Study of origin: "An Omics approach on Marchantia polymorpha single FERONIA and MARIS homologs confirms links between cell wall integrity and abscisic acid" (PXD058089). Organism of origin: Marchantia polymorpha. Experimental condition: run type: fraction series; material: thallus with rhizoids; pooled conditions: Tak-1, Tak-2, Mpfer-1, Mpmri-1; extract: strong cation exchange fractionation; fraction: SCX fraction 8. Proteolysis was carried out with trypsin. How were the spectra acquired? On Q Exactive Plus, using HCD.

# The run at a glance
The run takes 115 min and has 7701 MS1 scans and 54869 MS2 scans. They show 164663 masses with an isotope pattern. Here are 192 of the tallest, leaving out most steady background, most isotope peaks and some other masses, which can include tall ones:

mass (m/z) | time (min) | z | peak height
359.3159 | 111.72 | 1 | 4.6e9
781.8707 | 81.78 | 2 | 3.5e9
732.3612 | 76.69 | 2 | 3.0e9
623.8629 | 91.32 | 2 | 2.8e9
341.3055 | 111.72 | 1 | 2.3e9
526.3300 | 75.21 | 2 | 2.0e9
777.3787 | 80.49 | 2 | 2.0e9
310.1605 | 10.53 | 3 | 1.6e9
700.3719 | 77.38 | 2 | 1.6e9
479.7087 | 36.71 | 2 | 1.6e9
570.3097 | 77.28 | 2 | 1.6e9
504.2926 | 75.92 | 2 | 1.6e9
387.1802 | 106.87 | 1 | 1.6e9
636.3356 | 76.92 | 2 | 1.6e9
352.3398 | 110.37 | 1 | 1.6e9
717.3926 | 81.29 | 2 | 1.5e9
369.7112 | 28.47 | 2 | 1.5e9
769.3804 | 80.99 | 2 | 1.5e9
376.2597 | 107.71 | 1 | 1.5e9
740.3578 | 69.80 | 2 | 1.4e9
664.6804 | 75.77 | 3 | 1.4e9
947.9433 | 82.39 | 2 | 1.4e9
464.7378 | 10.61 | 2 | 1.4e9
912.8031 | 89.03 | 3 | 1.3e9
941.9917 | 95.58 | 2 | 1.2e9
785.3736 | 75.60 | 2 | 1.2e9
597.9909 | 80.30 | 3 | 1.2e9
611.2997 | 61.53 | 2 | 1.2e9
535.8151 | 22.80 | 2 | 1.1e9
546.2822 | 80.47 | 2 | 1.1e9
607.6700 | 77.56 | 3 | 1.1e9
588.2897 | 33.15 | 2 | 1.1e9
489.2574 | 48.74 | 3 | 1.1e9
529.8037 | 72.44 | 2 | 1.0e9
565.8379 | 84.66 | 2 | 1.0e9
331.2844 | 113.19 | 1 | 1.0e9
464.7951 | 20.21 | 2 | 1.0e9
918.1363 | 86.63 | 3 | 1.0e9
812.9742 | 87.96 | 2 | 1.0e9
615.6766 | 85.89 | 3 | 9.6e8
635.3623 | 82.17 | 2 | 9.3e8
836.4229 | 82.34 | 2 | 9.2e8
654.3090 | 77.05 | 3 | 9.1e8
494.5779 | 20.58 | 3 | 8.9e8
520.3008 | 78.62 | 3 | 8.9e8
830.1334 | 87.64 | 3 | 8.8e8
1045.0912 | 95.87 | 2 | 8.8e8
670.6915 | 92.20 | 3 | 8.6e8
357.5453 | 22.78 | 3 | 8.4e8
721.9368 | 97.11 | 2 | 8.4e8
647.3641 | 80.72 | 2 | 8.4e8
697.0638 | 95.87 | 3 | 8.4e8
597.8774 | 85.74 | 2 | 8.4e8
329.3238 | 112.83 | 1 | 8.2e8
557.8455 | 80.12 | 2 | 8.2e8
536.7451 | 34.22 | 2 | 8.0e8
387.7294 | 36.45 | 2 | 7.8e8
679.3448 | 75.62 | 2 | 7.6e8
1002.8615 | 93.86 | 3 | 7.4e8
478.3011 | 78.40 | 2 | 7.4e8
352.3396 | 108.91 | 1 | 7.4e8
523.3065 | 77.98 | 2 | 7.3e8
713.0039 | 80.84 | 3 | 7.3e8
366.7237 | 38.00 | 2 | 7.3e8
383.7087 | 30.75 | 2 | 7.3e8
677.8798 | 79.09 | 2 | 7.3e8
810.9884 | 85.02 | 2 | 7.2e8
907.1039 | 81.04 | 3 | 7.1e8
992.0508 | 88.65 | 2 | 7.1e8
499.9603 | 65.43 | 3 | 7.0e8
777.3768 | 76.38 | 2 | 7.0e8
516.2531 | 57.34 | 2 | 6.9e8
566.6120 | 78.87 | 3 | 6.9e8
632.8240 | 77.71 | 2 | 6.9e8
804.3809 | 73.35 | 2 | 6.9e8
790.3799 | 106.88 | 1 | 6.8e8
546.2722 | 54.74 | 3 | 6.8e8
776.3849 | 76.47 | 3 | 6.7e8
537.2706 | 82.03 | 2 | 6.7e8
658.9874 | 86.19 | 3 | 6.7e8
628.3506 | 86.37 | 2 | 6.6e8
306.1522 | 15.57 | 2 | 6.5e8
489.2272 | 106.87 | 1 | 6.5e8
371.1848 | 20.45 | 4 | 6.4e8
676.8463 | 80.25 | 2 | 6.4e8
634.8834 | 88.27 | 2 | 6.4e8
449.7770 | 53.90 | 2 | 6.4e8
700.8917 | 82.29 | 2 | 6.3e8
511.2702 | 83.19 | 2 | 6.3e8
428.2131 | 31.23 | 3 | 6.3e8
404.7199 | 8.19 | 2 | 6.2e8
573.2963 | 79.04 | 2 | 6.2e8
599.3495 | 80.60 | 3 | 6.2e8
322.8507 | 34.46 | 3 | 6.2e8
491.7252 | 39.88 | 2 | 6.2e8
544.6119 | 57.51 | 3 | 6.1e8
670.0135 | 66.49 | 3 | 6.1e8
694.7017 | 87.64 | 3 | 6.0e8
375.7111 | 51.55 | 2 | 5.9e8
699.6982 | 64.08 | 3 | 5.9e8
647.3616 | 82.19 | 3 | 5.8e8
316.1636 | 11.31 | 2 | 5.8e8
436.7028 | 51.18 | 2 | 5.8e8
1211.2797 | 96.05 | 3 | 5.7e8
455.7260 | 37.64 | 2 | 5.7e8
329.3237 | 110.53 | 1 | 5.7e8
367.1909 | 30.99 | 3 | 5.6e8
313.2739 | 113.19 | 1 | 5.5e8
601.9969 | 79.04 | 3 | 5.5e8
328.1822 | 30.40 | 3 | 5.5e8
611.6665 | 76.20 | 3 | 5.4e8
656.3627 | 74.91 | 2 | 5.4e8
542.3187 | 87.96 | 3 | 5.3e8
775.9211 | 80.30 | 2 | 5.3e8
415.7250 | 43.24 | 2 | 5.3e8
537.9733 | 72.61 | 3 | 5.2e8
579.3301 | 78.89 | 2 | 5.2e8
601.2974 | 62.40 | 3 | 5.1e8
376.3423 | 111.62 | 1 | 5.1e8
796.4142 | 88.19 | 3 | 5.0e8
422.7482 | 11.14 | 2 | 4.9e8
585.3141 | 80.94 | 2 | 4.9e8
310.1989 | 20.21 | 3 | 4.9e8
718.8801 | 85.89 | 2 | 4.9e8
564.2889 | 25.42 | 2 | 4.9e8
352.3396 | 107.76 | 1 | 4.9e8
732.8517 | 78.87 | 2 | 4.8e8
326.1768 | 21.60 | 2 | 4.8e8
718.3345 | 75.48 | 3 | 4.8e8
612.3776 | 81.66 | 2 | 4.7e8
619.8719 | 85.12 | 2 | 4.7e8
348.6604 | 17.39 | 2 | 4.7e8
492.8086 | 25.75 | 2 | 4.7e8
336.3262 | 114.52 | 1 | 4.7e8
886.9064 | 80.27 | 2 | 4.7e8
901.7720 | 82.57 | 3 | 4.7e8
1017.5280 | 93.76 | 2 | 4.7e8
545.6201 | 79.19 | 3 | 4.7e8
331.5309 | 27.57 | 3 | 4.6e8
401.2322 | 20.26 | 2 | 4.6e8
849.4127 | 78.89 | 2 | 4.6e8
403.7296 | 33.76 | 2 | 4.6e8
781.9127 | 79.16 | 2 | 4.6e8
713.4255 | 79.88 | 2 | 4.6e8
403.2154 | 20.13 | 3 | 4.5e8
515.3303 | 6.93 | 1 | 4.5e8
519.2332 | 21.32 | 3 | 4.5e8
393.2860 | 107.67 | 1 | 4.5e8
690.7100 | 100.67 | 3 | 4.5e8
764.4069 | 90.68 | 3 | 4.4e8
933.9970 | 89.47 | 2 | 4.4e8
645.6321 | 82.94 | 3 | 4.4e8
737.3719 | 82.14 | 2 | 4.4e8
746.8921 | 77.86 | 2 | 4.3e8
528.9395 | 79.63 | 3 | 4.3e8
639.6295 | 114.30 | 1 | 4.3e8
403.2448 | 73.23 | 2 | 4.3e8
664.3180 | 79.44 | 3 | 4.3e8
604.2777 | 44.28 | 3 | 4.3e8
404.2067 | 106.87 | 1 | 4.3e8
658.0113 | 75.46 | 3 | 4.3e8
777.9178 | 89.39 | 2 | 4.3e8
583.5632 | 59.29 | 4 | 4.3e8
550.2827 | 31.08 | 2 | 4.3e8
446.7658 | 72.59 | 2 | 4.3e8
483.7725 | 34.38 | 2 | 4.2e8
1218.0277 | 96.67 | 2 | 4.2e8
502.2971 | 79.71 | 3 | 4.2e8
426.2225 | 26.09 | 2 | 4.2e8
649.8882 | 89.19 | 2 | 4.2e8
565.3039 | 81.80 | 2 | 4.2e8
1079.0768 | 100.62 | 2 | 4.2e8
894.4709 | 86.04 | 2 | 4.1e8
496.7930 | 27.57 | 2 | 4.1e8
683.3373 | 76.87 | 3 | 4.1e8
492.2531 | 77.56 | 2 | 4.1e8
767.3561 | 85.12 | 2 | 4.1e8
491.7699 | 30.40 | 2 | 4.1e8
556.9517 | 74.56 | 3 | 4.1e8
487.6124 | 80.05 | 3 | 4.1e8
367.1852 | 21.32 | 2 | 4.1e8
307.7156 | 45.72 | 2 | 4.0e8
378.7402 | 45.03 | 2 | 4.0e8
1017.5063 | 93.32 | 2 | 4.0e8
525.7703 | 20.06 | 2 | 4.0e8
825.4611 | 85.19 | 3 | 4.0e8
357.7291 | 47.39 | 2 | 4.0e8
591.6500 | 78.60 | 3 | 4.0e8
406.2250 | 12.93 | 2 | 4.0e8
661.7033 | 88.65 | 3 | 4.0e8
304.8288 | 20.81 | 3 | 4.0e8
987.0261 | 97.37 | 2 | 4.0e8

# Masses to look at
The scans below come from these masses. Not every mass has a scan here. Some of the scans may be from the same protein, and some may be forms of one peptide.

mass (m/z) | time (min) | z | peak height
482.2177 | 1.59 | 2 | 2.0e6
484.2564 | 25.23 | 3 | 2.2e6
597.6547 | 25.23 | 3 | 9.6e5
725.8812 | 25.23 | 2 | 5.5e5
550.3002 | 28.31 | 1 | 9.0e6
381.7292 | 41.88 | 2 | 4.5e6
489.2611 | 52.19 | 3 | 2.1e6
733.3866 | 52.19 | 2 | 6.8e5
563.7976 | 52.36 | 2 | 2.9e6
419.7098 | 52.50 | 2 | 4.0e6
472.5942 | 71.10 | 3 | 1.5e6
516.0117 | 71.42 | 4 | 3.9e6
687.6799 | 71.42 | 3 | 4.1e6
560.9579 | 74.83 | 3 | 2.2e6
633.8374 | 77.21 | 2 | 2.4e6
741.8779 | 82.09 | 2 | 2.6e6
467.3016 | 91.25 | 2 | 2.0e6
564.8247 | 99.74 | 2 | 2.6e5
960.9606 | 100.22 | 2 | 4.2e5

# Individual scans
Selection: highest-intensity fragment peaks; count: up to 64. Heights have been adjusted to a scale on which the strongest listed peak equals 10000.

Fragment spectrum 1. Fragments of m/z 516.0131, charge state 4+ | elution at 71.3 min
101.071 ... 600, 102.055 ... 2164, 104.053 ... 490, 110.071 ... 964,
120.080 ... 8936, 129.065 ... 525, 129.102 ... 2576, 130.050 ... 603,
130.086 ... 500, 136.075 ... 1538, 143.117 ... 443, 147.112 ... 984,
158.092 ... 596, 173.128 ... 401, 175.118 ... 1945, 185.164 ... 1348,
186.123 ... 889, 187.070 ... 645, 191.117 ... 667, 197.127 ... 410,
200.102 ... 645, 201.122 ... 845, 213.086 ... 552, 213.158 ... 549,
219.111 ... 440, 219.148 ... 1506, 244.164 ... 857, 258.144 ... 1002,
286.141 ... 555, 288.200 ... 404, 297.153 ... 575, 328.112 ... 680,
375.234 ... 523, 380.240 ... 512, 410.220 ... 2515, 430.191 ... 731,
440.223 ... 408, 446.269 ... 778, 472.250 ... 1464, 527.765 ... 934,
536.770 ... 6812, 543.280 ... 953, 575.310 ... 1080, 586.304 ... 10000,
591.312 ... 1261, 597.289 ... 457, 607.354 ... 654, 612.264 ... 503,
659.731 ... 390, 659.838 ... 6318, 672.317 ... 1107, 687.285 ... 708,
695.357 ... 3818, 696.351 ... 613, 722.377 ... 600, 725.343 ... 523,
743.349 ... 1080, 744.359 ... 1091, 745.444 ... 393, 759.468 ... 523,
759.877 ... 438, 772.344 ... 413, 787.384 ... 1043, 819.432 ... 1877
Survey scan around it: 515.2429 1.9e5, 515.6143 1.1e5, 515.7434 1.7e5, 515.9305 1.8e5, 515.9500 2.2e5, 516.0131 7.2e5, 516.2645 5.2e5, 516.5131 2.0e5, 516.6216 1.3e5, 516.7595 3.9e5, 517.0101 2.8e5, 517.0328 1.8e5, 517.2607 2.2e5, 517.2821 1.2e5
Assignment: GKEDLEAFVERPDEASIR [very high]
Source protein: RING-type domain-containing protein (AXG93_509s1360, A0A176WAH3)
Assignments:
- y1, 175.118
- y2, 288.200
- y3, 375.234
- y4, 446.269
- y5, 575.310
- y7, 787.384
- y8(2+), 472.250
- y9(2+), 536.770
- y10(2+), 586.304
- y11(2+), 659.838
- y12(2+), 695.357
- y13(2+), 759.877
- b2, 186.123
- b4, 430.191
- b5, 543.280
- b6, 672.317
- b7, 743.349
- y1-NH3, 158.092
- y9-H2O(2+), 527.765
- b3-H2O, 297.153
- b7-H2O, 725.343
- int. SI-CO, 173.128
- int. AF-CO, 191.117
- int. SI, 201.122
- int. PD, 213.086
- int. AF, 219.111
- int. KE, 258.144
- immonium E, 102.055
- immonium F, 120.080

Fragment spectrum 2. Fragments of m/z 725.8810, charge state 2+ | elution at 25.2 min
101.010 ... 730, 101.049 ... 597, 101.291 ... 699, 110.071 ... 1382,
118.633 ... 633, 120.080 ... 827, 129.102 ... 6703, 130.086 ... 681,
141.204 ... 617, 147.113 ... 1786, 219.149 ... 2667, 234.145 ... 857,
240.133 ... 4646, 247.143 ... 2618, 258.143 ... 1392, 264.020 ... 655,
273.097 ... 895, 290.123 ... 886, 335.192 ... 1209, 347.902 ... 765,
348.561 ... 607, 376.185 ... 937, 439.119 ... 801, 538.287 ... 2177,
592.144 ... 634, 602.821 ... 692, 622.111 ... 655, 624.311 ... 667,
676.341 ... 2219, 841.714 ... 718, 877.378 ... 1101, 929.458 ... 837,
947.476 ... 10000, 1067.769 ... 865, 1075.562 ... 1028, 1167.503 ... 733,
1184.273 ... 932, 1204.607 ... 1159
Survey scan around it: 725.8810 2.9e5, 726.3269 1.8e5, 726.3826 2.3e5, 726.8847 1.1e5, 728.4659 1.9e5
Assignment: VFEKPQNSSVTSK [very high]
Source protein: PWWP domain-containing protein (AXG93_3437s1170, A0A176VZ24)
Assignments:
- y1, 147.113
- y2, 234.145
- y3, 335.192
- y9, 947.476
- y10, 1075.562
- y10(2+), 538.287
- y11, 1204.607
- y12(2+), 676.341
- b2, 247.143
- b3, 376.185
- y1-H2O, 129.102
- y1-NH3, 130.086
- y9-H2O, 929.458
- a2, 219.149
- int. EK-H2O, 240.133
- int. EK, 258.143
- immonium F, 120.080

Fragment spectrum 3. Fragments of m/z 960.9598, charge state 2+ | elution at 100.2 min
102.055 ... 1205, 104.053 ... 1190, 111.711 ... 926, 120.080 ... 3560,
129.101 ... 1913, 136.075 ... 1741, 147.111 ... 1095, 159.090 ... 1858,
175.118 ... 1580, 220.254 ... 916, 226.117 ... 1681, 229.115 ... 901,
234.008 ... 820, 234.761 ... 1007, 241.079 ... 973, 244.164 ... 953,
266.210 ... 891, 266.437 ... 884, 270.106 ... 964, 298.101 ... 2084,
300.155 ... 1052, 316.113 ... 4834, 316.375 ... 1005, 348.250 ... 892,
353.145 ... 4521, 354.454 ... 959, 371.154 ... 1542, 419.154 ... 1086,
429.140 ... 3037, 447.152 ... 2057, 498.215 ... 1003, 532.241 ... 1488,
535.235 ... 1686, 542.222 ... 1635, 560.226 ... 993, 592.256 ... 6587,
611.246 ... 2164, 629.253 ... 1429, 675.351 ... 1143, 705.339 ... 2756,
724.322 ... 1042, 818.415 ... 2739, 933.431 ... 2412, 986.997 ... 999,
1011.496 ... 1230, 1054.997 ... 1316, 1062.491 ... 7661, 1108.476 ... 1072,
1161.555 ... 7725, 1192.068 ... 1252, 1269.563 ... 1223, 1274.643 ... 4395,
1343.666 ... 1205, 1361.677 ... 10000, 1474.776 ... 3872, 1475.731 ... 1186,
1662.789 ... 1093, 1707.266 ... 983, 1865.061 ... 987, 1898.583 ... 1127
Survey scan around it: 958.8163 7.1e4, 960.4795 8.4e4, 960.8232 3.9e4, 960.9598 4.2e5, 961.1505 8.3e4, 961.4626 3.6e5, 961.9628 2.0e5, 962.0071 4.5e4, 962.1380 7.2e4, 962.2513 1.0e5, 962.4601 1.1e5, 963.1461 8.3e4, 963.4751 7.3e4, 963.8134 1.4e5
Assignment: EEGMLSLVEDLLGGDSEK [very high]
Source protein: RNA helicase (Mp_7g04610, A0AAF6BW51)
Assignments:
- y1, 147.111
- y5, 535.235
- y6, 592.256
- y7, 705.339
- y8, 818.415
- y10, 1062.491
- y11, 1161.555
- y12, 1274.643
- y13, 1361.677
- b3, 316.113
- b4, 447.152
- y1-H2O, 129.101
- y13-H2O, 1343.666
- b2-H2O, 241.079
- b3-H2O, 298.101
- b4-H2O, 429.140
- b5-H2O, 542.222
- b6-H2O, 629.253
- a1, 102.055
- immonium M, 104.053

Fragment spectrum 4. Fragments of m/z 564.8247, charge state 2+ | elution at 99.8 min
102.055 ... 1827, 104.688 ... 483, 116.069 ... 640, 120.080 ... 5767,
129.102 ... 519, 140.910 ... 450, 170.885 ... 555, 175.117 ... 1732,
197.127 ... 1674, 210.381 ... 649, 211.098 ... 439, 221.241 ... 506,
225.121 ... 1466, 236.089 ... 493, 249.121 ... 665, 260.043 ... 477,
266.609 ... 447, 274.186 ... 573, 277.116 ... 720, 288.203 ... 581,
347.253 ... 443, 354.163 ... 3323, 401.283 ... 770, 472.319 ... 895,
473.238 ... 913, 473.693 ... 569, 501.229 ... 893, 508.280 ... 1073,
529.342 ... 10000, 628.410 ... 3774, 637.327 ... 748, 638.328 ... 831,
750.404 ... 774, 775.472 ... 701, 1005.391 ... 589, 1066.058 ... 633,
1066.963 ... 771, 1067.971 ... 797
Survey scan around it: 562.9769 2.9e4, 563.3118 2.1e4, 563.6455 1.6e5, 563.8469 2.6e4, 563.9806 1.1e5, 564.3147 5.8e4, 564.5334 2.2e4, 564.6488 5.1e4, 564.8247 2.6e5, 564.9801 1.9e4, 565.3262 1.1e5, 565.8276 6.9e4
Assignment: [-17.0265]-QLEFVGALLR [very high]
Source protein: Pyroglutamyl-peptidase I (MARPO_0015s0188, A0A2R6XH38)
Assignments:
- y1, 175.117
- y2, 288.203
- y3, 401.283
- y4, 472.319
- y5, 529.342
- y6, 628.410
- y7, 775.472
- b2, 225.121
- b3, 354.163
- b4, 501.229
- a2, 197.127
- a4, 473.238
- int. EF-CO, 249.121
- int. EF, 277.116
- immonium E, 102.055
- immonium F, 120.080

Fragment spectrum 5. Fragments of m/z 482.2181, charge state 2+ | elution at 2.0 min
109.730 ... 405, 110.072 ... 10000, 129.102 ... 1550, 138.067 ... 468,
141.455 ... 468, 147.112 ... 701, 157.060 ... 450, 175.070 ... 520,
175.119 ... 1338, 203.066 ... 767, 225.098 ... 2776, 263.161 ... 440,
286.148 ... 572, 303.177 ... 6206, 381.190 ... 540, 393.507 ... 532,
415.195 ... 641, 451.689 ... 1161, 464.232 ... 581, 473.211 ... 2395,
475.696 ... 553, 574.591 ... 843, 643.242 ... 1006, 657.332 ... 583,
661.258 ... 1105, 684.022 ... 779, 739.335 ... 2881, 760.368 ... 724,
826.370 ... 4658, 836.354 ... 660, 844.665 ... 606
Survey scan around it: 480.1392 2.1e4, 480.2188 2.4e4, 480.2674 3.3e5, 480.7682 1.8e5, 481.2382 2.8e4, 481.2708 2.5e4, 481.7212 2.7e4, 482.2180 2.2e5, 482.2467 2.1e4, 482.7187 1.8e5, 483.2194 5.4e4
Assignment: unidentified

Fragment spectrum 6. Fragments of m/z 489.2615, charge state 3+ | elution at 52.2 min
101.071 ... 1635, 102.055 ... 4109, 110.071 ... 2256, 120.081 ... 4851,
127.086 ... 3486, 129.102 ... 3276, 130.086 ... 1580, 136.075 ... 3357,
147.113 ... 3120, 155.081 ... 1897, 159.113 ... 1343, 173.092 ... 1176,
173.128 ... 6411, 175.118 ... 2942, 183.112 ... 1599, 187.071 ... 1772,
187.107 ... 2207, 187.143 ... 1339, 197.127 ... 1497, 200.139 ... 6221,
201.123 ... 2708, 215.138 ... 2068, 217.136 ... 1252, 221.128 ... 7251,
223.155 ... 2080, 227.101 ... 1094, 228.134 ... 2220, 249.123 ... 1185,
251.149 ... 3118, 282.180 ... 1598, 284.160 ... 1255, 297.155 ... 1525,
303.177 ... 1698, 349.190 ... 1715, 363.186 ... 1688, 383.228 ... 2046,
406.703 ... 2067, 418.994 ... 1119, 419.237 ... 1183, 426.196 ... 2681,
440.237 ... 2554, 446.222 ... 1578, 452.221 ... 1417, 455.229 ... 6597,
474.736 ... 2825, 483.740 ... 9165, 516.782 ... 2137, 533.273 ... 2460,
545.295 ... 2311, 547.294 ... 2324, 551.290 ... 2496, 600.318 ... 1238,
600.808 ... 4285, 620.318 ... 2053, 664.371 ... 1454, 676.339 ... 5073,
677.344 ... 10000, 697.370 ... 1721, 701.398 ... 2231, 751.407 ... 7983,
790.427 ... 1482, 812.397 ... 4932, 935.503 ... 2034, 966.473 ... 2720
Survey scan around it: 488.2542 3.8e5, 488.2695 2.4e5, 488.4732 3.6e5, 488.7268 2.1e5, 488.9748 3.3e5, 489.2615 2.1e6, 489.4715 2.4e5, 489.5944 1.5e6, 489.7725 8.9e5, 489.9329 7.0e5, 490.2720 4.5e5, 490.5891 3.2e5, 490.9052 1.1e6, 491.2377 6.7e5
Assignment: HIPAAGELGGSLSEK [very high]
Source protein: PWWP domain-containing protein (AXG93_3437s1170, A0A176VZ24)
Assignments:
- y1, 147.113
- y3, 363.186
- y6, 620.318
- y7, 677.344
- y8, 790.427
- b2, 251.149
- b4, 419.237
- b6, 547.294
- b7, 676.339
- y1-H2O, 129.102
- y1-NH3, 130.086
- y3-H2O(2+), 173.092
- y5-H2O, 545.295
- a2, 223.155
- int. LGG, 228.134
- int. IPA, 282.180
- int. PAAG, 297.155
- int. PAAGE, 426.196
- immonium E, 102.055
- immonium H, 110.071

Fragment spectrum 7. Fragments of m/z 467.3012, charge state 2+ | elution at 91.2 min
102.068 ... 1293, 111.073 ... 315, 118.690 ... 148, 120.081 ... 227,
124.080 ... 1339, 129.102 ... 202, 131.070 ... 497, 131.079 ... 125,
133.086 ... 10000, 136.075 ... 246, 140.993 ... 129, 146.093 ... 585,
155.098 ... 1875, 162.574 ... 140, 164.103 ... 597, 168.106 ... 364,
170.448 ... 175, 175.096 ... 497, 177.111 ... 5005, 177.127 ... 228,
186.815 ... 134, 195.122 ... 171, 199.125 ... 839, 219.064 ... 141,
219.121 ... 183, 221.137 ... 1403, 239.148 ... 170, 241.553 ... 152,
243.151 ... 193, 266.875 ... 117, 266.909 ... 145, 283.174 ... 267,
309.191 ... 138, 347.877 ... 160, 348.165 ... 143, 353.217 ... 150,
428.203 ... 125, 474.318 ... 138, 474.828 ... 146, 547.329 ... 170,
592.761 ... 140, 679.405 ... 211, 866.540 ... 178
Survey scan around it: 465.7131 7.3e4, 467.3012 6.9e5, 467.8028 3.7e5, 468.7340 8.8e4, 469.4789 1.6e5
Assignment: unidentified

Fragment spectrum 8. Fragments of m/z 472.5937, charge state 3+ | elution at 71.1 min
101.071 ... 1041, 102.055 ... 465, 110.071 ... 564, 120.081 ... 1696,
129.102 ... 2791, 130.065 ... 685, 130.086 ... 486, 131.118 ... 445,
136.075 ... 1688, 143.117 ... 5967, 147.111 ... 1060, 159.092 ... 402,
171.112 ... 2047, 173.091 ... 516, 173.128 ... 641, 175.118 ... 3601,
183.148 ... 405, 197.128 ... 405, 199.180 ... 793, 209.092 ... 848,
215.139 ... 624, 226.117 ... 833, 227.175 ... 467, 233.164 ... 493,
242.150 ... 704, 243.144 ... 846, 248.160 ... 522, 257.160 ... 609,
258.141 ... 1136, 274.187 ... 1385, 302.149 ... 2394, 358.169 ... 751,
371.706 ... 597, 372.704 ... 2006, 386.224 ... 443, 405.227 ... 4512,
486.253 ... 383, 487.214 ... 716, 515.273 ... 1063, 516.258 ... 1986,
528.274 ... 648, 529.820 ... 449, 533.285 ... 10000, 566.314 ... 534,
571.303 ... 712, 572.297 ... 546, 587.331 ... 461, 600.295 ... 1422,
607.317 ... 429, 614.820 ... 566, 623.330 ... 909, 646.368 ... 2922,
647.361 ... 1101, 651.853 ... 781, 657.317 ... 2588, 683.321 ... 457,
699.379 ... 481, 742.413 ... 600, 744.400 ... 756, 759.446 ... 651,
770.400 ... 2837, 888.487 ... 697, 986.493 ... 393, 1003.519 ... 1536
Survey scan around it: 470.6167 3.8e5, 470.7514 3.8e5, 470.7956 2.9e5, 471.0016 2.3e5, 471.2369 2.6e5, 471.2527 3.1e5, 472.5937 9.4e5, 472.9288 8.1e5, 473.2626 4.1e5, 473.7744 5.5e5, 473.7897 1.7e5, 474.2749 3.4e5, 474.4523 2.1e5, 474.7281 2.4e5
Assignment: AVNKDELLQMVR [very high]
Source protein: Uncharacterized protein (Mp_3g15030, A0AAF6B0Y6)
Assignments:
- y1, 175.118
- y2, 274.187
- y3, 405.227
- y4, 533.285
- y5, 646.368
- y6, 759.446
- y7, 888.487
- y8, 1003.519
- y9(2+), 566.314
- y10(2+), 623.330
- b2, 171.112
- b5, 528.274
- b6, 657.317
- b7, 770.400
- y4-H2O, 515.273
- y4-NH3, 516.258
- y8-NH3, 986.493
- y10-NH3(2+), 614.820
- a2, 143.117
- a3, 257.160
- int. LL-CO, 199.180
- int. LL, 227.175
- int. LQ, 242.150
- int. NK, 243.144
- int. NKD, 358.169
- int. KDEL, 486.253
- int. NKDE, 487.214
- immonium Q, 101.071
- immonium E, 102.055

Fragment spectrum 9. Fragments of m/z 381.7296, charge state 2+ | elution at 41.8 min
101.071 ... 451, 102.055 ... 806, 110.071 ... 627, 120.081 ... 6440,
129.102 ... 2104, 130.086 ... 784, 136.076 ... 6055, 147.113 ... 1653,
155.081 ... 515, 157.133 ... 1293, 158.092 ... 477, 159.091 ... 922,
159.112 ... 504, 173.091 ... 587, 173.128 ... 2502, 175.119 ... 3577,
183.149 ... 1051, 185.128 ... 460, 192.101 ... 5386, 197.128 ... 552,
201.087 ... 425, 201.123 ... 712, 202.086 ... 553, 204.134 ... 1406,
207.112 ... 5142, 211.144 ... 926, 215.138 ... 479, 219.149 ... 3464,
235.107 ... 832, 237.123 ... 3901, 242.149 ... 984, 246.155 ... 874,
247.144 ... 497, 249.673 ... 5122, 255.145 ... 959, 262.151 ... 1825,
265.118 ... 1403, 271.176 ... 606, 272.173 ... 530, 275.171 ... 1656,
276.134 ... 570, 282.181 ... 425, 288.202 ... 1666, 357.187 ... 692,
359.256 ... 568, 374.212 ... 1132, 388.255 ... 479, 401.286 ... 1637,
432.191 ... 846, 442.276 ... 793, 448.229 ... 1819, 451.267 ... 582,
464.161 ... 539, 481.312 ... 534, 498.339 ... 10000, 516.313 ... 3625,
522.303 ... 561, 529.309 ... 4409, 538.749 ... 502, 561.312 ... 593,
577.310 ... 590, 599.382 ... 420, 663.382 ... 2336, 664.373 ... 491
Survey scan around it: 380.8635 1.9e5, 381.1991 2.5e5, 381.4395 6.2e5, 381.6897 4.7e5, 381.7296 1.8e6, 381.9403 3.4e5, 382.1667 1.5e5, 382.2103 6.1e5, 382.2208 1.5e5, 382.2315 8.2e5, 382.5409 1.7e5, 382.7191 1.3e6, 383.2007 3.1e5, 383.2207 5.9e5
Assignment: VFGALAGK [high]
Source protein: PCI domain-containing protein (Mp_1g04560, A0AAF6ALH5)
Assignments:
- y1, 147.113
- y2, 204.134
- y3, 275.171
- y4, 388.255
- y6, 516.313
- y7, 663.382
- b2, 247.144
- y1-H2O, 129.102
- y1-NH3, 130.086
- a2, 219.149
- int. GAL, 242.149
- int. FGA, 276.134
- immonium F, 120.081

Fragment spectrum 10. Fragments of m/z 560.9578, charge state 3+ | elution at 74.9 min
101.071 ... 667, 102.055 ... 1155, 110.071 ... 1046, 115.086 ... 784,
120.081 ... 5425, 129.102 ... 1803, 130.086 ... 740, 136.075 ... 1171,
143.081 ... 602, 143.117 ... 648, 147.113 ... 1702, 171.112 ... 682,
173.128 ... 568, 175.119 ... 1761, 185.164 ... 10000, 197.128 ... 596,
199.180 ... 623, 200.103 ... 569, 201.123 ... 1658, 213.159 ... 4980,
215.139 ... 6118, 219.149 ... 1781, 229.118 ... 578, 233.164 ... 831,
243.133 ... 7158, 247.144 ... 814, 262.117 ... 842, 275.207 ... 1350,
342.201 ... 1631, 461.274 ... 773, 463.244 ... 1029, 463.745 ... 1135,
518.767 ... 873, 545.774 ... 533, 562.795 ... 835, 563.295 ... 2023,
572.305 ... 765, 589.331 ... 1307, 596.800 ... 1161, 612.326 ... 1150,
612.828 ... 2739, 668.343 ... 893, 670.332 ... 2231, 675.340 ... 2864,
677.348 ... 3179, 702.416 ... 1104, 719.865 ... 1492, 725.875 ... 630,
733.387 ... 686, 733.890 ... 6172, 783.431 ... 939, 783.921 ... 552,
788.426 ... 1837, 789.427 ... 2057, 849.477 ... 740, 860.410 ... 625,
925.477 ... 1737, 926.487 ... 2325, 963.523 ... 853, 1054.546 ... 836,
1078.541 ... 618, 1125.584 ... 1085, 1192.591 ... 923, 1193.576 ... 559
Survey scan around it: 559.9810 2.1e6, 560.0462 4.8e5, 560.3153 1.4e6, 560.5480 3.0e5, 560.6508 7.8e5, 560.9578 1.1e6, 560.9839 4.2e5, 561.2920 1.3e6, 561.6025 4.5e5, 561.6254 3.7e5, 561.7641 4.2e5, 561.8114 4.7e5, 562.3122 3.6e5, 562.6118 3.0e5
Assignment: LEVFNDNFIQADKK [very high]
Source protein: PCI domain-containing protein (Mp_1g04560, A0AAF6ALH5)
Assignments:
- y1, 147.113
- y2, 275.207
- y4, 461.274
- y5, 589.331
- y6, 702.416
- y7, 849.477
- y8, 963.523
- y9, 1078.541
- y10, 1192.591
- y10(2+), 596.800
- y11(2+), 670.332
- y12(2+), 719.865
- b2, 243.133
- b3, 342.201
- y1-H2O, 129.102
- y1-NH3, 130.086
- y5-NH3, 572.305
- a2, 215.139
- immonium Q, 101.071
- immonium E, 102.055
- immonium F, 120.081

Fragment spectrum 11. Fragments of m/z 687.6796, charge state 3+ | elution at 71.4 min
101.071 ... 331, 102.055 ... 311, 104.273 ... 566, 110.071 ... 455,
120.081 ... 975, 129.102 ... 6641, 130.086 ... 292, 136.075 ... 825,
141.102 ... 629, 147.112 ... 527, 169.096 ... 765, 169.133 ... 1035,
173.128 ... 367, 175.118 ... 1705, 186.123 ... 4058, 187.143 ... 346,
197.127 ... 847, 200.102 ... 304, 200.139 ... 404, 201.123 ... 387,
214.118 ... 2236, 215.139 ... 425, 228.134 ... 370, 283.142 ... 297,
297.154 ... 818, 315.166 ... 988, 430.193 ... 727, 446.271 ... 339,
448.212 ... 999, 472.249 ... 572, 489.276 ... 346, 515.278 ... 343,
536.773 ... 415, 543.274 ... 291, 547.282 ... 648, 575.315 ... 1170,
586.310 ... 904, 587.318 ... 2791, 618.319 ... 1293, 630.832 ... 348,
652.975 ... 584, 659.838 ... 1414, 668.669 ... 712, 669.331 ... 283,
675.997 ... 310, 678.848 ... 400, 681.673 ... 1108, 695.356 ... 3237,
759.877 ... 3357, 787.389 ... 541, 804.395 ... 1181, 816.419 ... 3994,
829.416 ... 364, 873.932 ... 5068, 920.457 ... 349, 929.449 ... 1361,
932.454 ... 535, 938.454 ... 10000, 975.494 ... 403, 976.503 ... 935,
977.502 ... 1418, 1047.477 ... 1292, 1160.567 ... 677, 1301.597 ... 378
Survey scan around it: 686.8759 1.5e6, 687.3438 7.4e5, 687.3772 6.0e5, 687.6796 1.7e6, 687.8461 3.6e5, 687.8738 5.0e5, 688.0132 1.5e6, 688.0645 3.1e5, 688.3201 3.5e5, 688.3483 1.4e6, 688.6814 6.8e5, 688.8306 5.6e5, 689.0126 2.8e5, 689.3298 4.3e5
The same neutral mass as scan 1, at another charge and at about the same time. The peaks in common include scan 1's y5, y7, y8(2+), y9(2+), y10(2+), y11(2+), y12(2+) and y13(2+).
Assignment: GKEDLEAFVERPDEASIR [very high]
Source protein: RING-type domain-containing protein (AXG93_509s1360, A0A176WAH3)
Assignments:
- y1, 175.118
- y4, 446.271
- y5, 575.315
- y7, 787.389
- y8(2+), 472.249
- y9(2+), 536.773
- y10(2+), 586.310
- y11(2+), 659.838
- y12(2+), 695.356
- y13(2+), 759.877
- y14(2+), 816.419
- y15(2+), 873.932
- y16(2+), 938.454
- y17(3+), 668.669
- b2, 186.123
- b3, 315.166
- b4, 430.193
- b5, 543.274
- y16-H2O(2+), 929.449
- b2-NH3, 169.096
- b3-H2O, 297.154
- a5, 515.278
- precursor-H2O(3+), 681.673
- int. SI-CO, 173.128
- int. SI, 201.123
- immonium E, 102.055
- immonium F, 120.081

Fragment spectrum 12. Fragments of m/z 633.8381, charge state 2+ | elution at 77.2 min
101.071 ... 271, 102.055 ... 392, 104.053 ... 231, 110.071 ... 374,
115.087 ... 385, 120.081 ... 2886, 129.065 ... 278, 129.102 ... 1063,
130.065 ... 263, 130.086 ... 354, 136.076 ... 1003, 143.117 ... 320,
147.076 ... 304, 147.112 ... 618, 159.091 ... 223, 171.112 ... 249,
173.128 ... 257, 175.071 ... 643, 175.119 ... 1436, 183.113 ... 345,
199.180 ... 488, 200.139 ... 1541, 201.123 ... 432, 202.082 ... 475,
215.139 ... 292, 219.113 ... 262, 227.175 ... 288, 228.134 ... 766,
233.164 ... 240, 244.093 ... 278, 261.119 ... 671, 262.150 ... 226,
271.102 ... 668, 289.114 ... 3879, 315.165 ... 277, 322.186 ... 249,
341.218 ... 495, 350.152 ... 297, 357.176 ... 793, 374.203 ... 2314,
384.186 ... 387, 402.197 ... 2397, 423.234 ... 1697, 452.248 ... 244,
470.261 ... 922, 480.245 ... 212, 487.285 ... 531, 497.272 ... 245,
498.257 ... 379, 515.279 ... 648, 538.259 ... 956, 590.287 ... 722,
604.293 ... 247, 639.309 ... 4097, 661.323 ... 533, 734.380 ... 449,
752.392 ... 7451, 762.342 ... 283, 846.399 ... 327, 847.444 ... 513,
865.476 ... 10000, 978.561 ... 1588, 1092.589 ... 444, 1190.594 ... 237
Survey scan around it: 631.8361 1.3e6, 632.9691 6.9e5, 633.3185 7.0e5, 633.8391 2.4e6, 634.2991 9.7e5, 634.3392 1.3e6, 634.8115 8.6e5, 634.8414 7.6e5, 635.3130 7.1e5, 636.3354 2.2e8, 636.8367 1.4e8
Assignment: SSNILLTDTFR [very high]
Source protein: non-specific serine/threonine protein kinase (AXG93_4012s1270, A0A176VN33)
Assignments:
- y1, 175.119
- y2, 322.186
- y3, 423.234
- y4, 538.259
- y5, 639.309
- y6, 752.392
- y7, 865.476
- y8, 978.561
- b2, 175.071
- b3, 289.114
- b4, 402.197
- b5, 515.279
- y6-H2O, 734.380
- b3-H2O, 271.102
- b4-H2O, 384.186
- b5-H2O, 497.272
- b5-NH3, 498.257
- a2, 147.076
- a3, 261.119
- a4, 374.203
- a5, 487.285
- int. IL-CO, 199.180
- int. NI-CO, 200.139
- int. SN, 202.082
- int. LT, 215.139
- int. IL, 227.175
- int. NI, 228.134
- int. SNI, 315.165
- int. NIL, 341.218
- immonium F, 120.081

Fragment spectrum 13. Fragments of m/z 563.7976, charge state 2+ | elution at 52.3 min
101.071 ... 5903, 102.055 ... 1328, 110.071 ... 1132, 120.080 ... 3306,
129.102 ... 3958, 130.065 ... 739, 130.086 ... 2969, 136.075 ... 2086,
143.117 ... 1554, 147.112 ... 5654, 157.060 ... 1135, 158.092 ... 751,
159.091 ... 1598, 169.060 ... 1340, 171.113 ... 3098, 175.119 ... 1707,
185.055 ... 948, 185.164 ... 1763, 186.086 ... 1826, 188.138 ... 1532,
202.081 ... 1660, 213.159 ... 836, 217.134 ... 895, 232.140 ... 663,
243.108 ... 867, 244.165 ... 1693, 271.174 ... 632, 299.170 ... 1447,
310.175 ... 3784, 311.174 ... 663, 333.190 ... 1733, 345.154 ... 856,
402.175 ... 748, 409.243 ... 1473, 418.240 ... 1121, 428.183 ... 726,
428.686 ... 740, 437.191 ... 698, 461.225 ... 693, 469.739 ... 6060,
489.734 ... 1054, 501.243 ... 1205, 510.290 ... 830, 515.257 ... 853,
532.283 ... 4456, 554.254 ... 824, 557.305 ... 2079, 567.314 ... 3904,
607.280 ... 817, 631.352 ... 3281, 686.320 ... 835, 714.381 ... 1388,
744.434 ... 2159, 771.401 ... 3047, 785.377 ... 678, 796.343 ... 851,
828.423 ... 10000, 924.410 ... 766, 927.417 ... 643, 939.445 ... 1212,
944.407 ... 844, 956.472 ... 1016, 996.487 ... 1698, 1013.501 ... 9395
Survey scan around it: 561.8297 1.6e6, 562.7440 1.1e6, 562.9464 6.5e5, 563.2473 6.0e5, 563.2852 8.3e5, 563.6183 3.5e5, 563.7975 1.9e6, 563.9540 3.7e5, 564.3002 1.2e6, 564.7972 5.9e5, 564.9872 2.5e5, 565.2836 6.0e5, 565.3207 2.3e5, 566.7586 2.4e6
Assignment: IGQGGFGTVYK [very high]
Source protein: non-specific serine/threonine protein kinase (AXG93_4012s1270, A0A176VN33)
Assignments:
- y1, 147.112
- y2, 310.175
- y3, 409.243
- y4, 510.290
- y5, 567.314
- y6, 714.381
- y7, 771.401
- y8, 828.423
- y9, 956.472
- y10, 1013.501
- b2, 171.113
- b3, 299.170
- y1-H2O, 129.102
- y1-NH3, 130.086
- y9-NH3, 939.445
- y9-H2O(2+), 469.739
- a2, 143.117
- a3, 271.174
- int. GQ-CO, 158.092
- int. GQ, 186.086
- int. GQG, 243.108
- immonium Q, 101.071
- immonium F, 120.080
- immonium Y, 136.075

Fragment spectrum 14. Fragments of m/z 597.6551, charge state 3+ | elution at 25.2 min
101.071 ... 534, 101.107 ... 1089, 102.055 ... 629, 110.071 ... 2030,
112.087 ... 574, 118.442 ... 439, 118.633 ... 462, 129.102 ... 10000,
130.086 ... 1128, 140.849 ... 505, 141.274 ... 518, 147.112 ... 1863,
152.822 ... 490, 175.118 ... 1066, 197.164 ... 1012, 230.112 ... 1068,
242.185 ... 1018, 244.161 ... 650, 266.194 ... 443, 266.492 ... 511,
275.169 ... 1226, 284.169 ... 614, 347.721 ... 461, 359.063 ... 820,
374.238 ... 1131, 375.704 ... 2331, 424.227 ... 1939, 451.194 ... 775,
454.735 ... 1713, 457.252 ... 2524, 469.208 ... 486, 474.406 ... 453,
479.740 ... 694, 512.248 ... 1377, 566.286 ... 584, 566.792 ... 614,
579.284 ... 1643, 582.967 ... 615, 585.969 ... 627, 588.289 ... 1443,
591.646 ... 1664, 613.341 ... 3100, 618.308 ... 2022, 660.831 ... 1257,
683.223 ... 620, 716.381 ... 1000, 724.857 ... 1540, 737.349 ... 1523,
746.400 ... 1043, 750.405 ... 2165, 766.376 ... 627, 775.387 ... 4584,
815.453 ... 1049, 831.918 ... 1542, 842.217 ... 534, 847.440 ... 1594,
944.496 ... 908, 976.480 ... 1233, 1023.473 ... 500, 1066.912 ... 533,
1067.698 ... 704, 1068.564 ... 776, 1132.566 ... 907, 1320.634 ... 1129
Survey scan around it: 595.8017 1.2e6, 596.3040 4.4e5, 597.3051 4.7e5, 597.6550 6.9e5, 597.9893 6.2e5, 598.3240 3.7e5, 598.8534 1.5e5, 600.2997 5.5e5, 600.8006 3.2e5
Assignment: KLTQSTGVETKDEVGAK [very high]
Source protein: PWWP domain-containing protein (AXG93_3437s1170, A0A176VZ24)
Assignments:
- y1, 147.112
- y3, 275.169
- y4, 374.238
- y6, 618.308
- y7, 746.400
- y8, 847.440
- y8(2+), 424.227
- y9, 976.480
- y11, 1132.566
- y11(2+), 566.792
- y13, 1320.634
- y13(2+), 660.831
- y14(2+), 724.857
- y15(2+), 775.387
- y16(2+), 831.918
- b2, 242.185
- b7, 716.381
- b8, 815.453
- b9, 944.496
- y1-H2O, 129.102
- y1-NH3, 130.086
- y9-H2O(2+), 479.740
- y15-H2O(2+), 766.376
- a1, 101.107
- precursor-H2O(3+), 591.646
- immonium Q, 101.071
- immonium E, 102.055

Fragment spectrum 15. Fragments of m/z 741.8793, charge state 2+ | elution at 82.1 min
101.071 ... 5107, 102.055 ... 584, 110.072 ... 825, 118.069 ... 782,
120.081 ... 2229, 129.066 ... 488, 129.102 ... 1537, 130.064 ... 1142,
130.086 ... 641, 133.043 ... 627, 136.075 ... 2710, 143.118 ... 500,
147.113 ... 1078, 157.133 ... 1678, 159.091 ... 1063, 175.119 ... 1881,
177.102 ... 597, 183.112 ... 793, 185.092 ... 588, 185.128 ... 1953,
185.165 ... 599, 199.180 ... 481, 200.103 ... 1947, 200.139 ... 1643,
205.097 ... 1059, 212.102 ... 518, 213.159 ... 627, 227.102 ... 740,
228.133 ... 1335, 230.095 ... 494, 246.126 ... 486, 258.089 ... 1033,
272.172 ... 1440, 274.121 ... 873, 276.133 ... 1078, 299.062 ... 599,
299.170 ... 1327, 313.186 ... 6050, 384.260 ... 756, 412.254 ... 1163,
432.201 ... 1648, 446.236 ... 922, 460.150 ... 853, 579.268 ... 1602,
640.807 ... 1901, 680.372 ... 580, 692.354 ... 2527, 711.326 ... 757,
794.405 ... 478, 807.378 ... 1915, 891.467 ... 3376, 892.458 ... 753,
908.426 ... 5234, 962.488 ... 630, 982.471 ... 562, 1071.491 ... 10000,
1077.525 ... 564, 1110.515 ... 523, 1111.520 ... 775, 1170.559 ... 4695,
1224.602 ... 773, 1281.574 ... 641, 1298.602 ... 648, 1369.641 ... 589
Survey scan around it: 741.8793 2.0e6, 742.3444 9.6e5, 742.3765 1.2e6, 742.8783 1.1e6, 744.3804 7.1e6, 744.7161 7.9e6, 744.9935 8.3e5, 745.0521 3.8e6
Assignment: IAQVYTDLFC[+57.0215]PR [high]
Source protein: Delta(24)-sterol reductase (AXG93_2423s1230, A0A176VNP9)
Assignments:
- y1, 175.119
- y2, 272.172
- y3, 432.201
- y4, 579.268
- y5, 692.354
- y6, 807.378
- y7, 908.426
- y8, 1071.491
- y9, 1170.559
- y10, 1298.602
- y11, 1369.641
- b2, 185.128
- b3, 313.186
- b4, 412.254
- y10-H2O(2+), 640.807
- a2, 157.133
- a4, 384.260
- int. AQ, 200.103
- int. QV-CO, 200.139
- int. QV, 228.133
- int. C[+57.0215]P-CO, 230.095
- int. C[+57.0215]P, 258.089
- int. AQV, 299.170
- immonium Q, 101.071
- immonium F, 120.081
- immonium C(cam), 133.043
- immonium Y, 136.075

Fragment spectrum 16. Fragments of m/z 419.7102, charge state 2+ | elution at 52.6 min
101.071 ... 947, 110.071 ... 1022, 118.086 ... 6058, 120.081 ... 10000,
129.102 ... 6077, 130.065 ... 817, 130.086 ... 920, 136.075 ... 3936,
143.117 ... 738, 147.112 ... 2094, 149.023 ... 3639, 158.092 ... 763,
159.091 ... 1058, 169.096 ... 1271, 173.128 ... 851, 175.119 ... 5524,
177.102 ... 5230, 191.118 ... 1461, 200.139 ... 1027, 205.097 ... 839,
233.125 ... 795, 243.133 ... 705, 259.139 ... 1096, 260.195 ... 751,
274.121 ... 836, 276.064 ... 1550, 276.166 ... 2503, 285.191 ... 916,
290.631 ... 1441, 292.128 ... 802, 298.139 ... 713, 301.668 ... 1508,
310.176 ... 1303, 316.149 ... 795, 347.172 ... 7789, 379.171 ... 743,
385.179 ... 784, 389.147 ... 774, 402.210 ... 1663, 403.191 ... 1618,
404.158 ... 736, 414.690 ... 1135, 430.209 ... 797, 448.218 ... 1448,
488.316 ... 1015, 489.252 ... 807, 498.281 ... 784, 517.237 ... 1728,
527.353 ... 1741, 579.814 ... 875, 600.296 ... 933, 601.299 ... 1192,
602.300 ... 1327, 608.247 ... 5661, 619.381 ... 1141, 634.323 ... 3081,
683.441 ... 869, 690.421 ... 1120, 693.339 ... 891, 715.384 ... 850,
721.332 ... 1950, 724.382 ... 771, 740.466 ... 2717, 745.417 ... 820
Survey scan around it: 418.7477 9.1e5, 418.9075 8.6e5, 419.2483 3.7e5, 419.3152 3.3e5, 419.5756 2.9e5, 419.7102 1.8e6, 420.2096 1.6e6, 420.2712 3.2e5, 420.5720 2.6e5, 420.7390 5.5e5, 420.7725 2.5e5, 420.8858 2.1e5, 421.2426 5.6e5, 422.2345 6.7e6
Assignment: unknown

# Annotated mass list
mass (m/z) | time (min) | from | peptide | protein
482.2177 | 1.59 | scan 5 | unassigned | -
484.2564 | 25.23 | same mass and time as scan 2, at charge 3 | VFEKPQNSSVTSK | PWWP domain-containing protein (A0A176VZ24)
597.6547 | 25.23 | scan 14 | KLTQSTGVETKDEVGAK | PWWP domain-containing protein (A0A176VZ24)
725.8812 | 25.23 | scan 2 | VFEKPQNSSVTSK | PWWP domain-containing protein (A0A176VZ24)
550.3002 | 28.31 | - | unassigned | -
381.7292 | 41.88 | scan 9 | VFGALAGK | PCI domain-containing protein (A0AAF6ALH5)
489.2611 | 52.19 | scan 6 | HIPAAGELGGSLSEK | PWWP domain-containing protein (A0A176VZ24)
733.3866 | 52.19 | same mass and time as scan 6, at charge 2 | HIPAAGELGGSLSEK | PWWP domain-containing protein (A0A176VZ24)
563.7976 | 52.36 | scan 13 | IGQGGFGTVYK | non-specific serine/threonine protein kinase (A0A176VN33)
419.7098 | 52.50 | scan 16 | unassigned | -
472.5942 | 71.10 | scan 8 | AVNKDELLQMVR | Uncharacterized protein (A0AAF6B0Y6)
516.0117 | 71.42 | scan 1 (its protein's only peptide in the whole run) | GKEDLEAFVERPDEASIR | RING-type domain-containing protein (A0A176WAH3) (rests on one peptide)
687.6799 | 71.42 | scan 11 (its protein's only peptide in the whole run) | GKEDLEAFVERPDEASIR | RING-type domain-containing protein (A0A176WAH3) (rests on one peptide)
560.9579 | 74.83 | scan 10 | LEVFNDNFIQADKK | PCI domain-containing protein (A0AAF6ALH5)
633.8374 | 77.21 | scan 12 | SSNILLTDTFR | non-specific serine/threonine protein kinase (A0A176VN33)
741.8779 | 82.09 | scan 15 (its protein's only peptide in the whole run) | IAQVYTDLFC[+57.0215]PR | Delta(24)-sterol reductase (A0A176VNP9) (rests on one peptide)
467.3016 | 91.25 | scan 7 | unassigned | -
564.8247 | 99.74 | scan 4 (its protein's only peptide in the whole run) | [-17.0265]-QLEFVGALLR | Pyroglutamyl-peptidase I (A0A2R6XH38) (rests on one peptide)
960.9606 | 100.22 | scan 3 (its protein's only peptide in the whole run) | EEGMLSLVEDLLGGDSEK | RNA helicase (A0AAF6BW51) (rests on one peptide)

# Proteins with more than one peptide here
- Scans 2, 6 and 14: 3 peptides of PWWP domain-containing protein (AXG93_3437s1170, A0A176VZ24). These scans cover residues 363-379, 689-701 and 974-988 of its 1811 residues.
- Scans 9 and 10: 2 peptides of PCI domain-containing protein (Mp_1g04560, A0AAF6ALH5). These scans cover residues 156-163 and 223-236 of its 410 residues.
- Scans 12 and 13: 2 peptides of non-specific serine/threonine protein kinase (AXG93_4012s1270, A0A176VN33). These scans cover residues 263-273 and 386-396 of its 706 residues.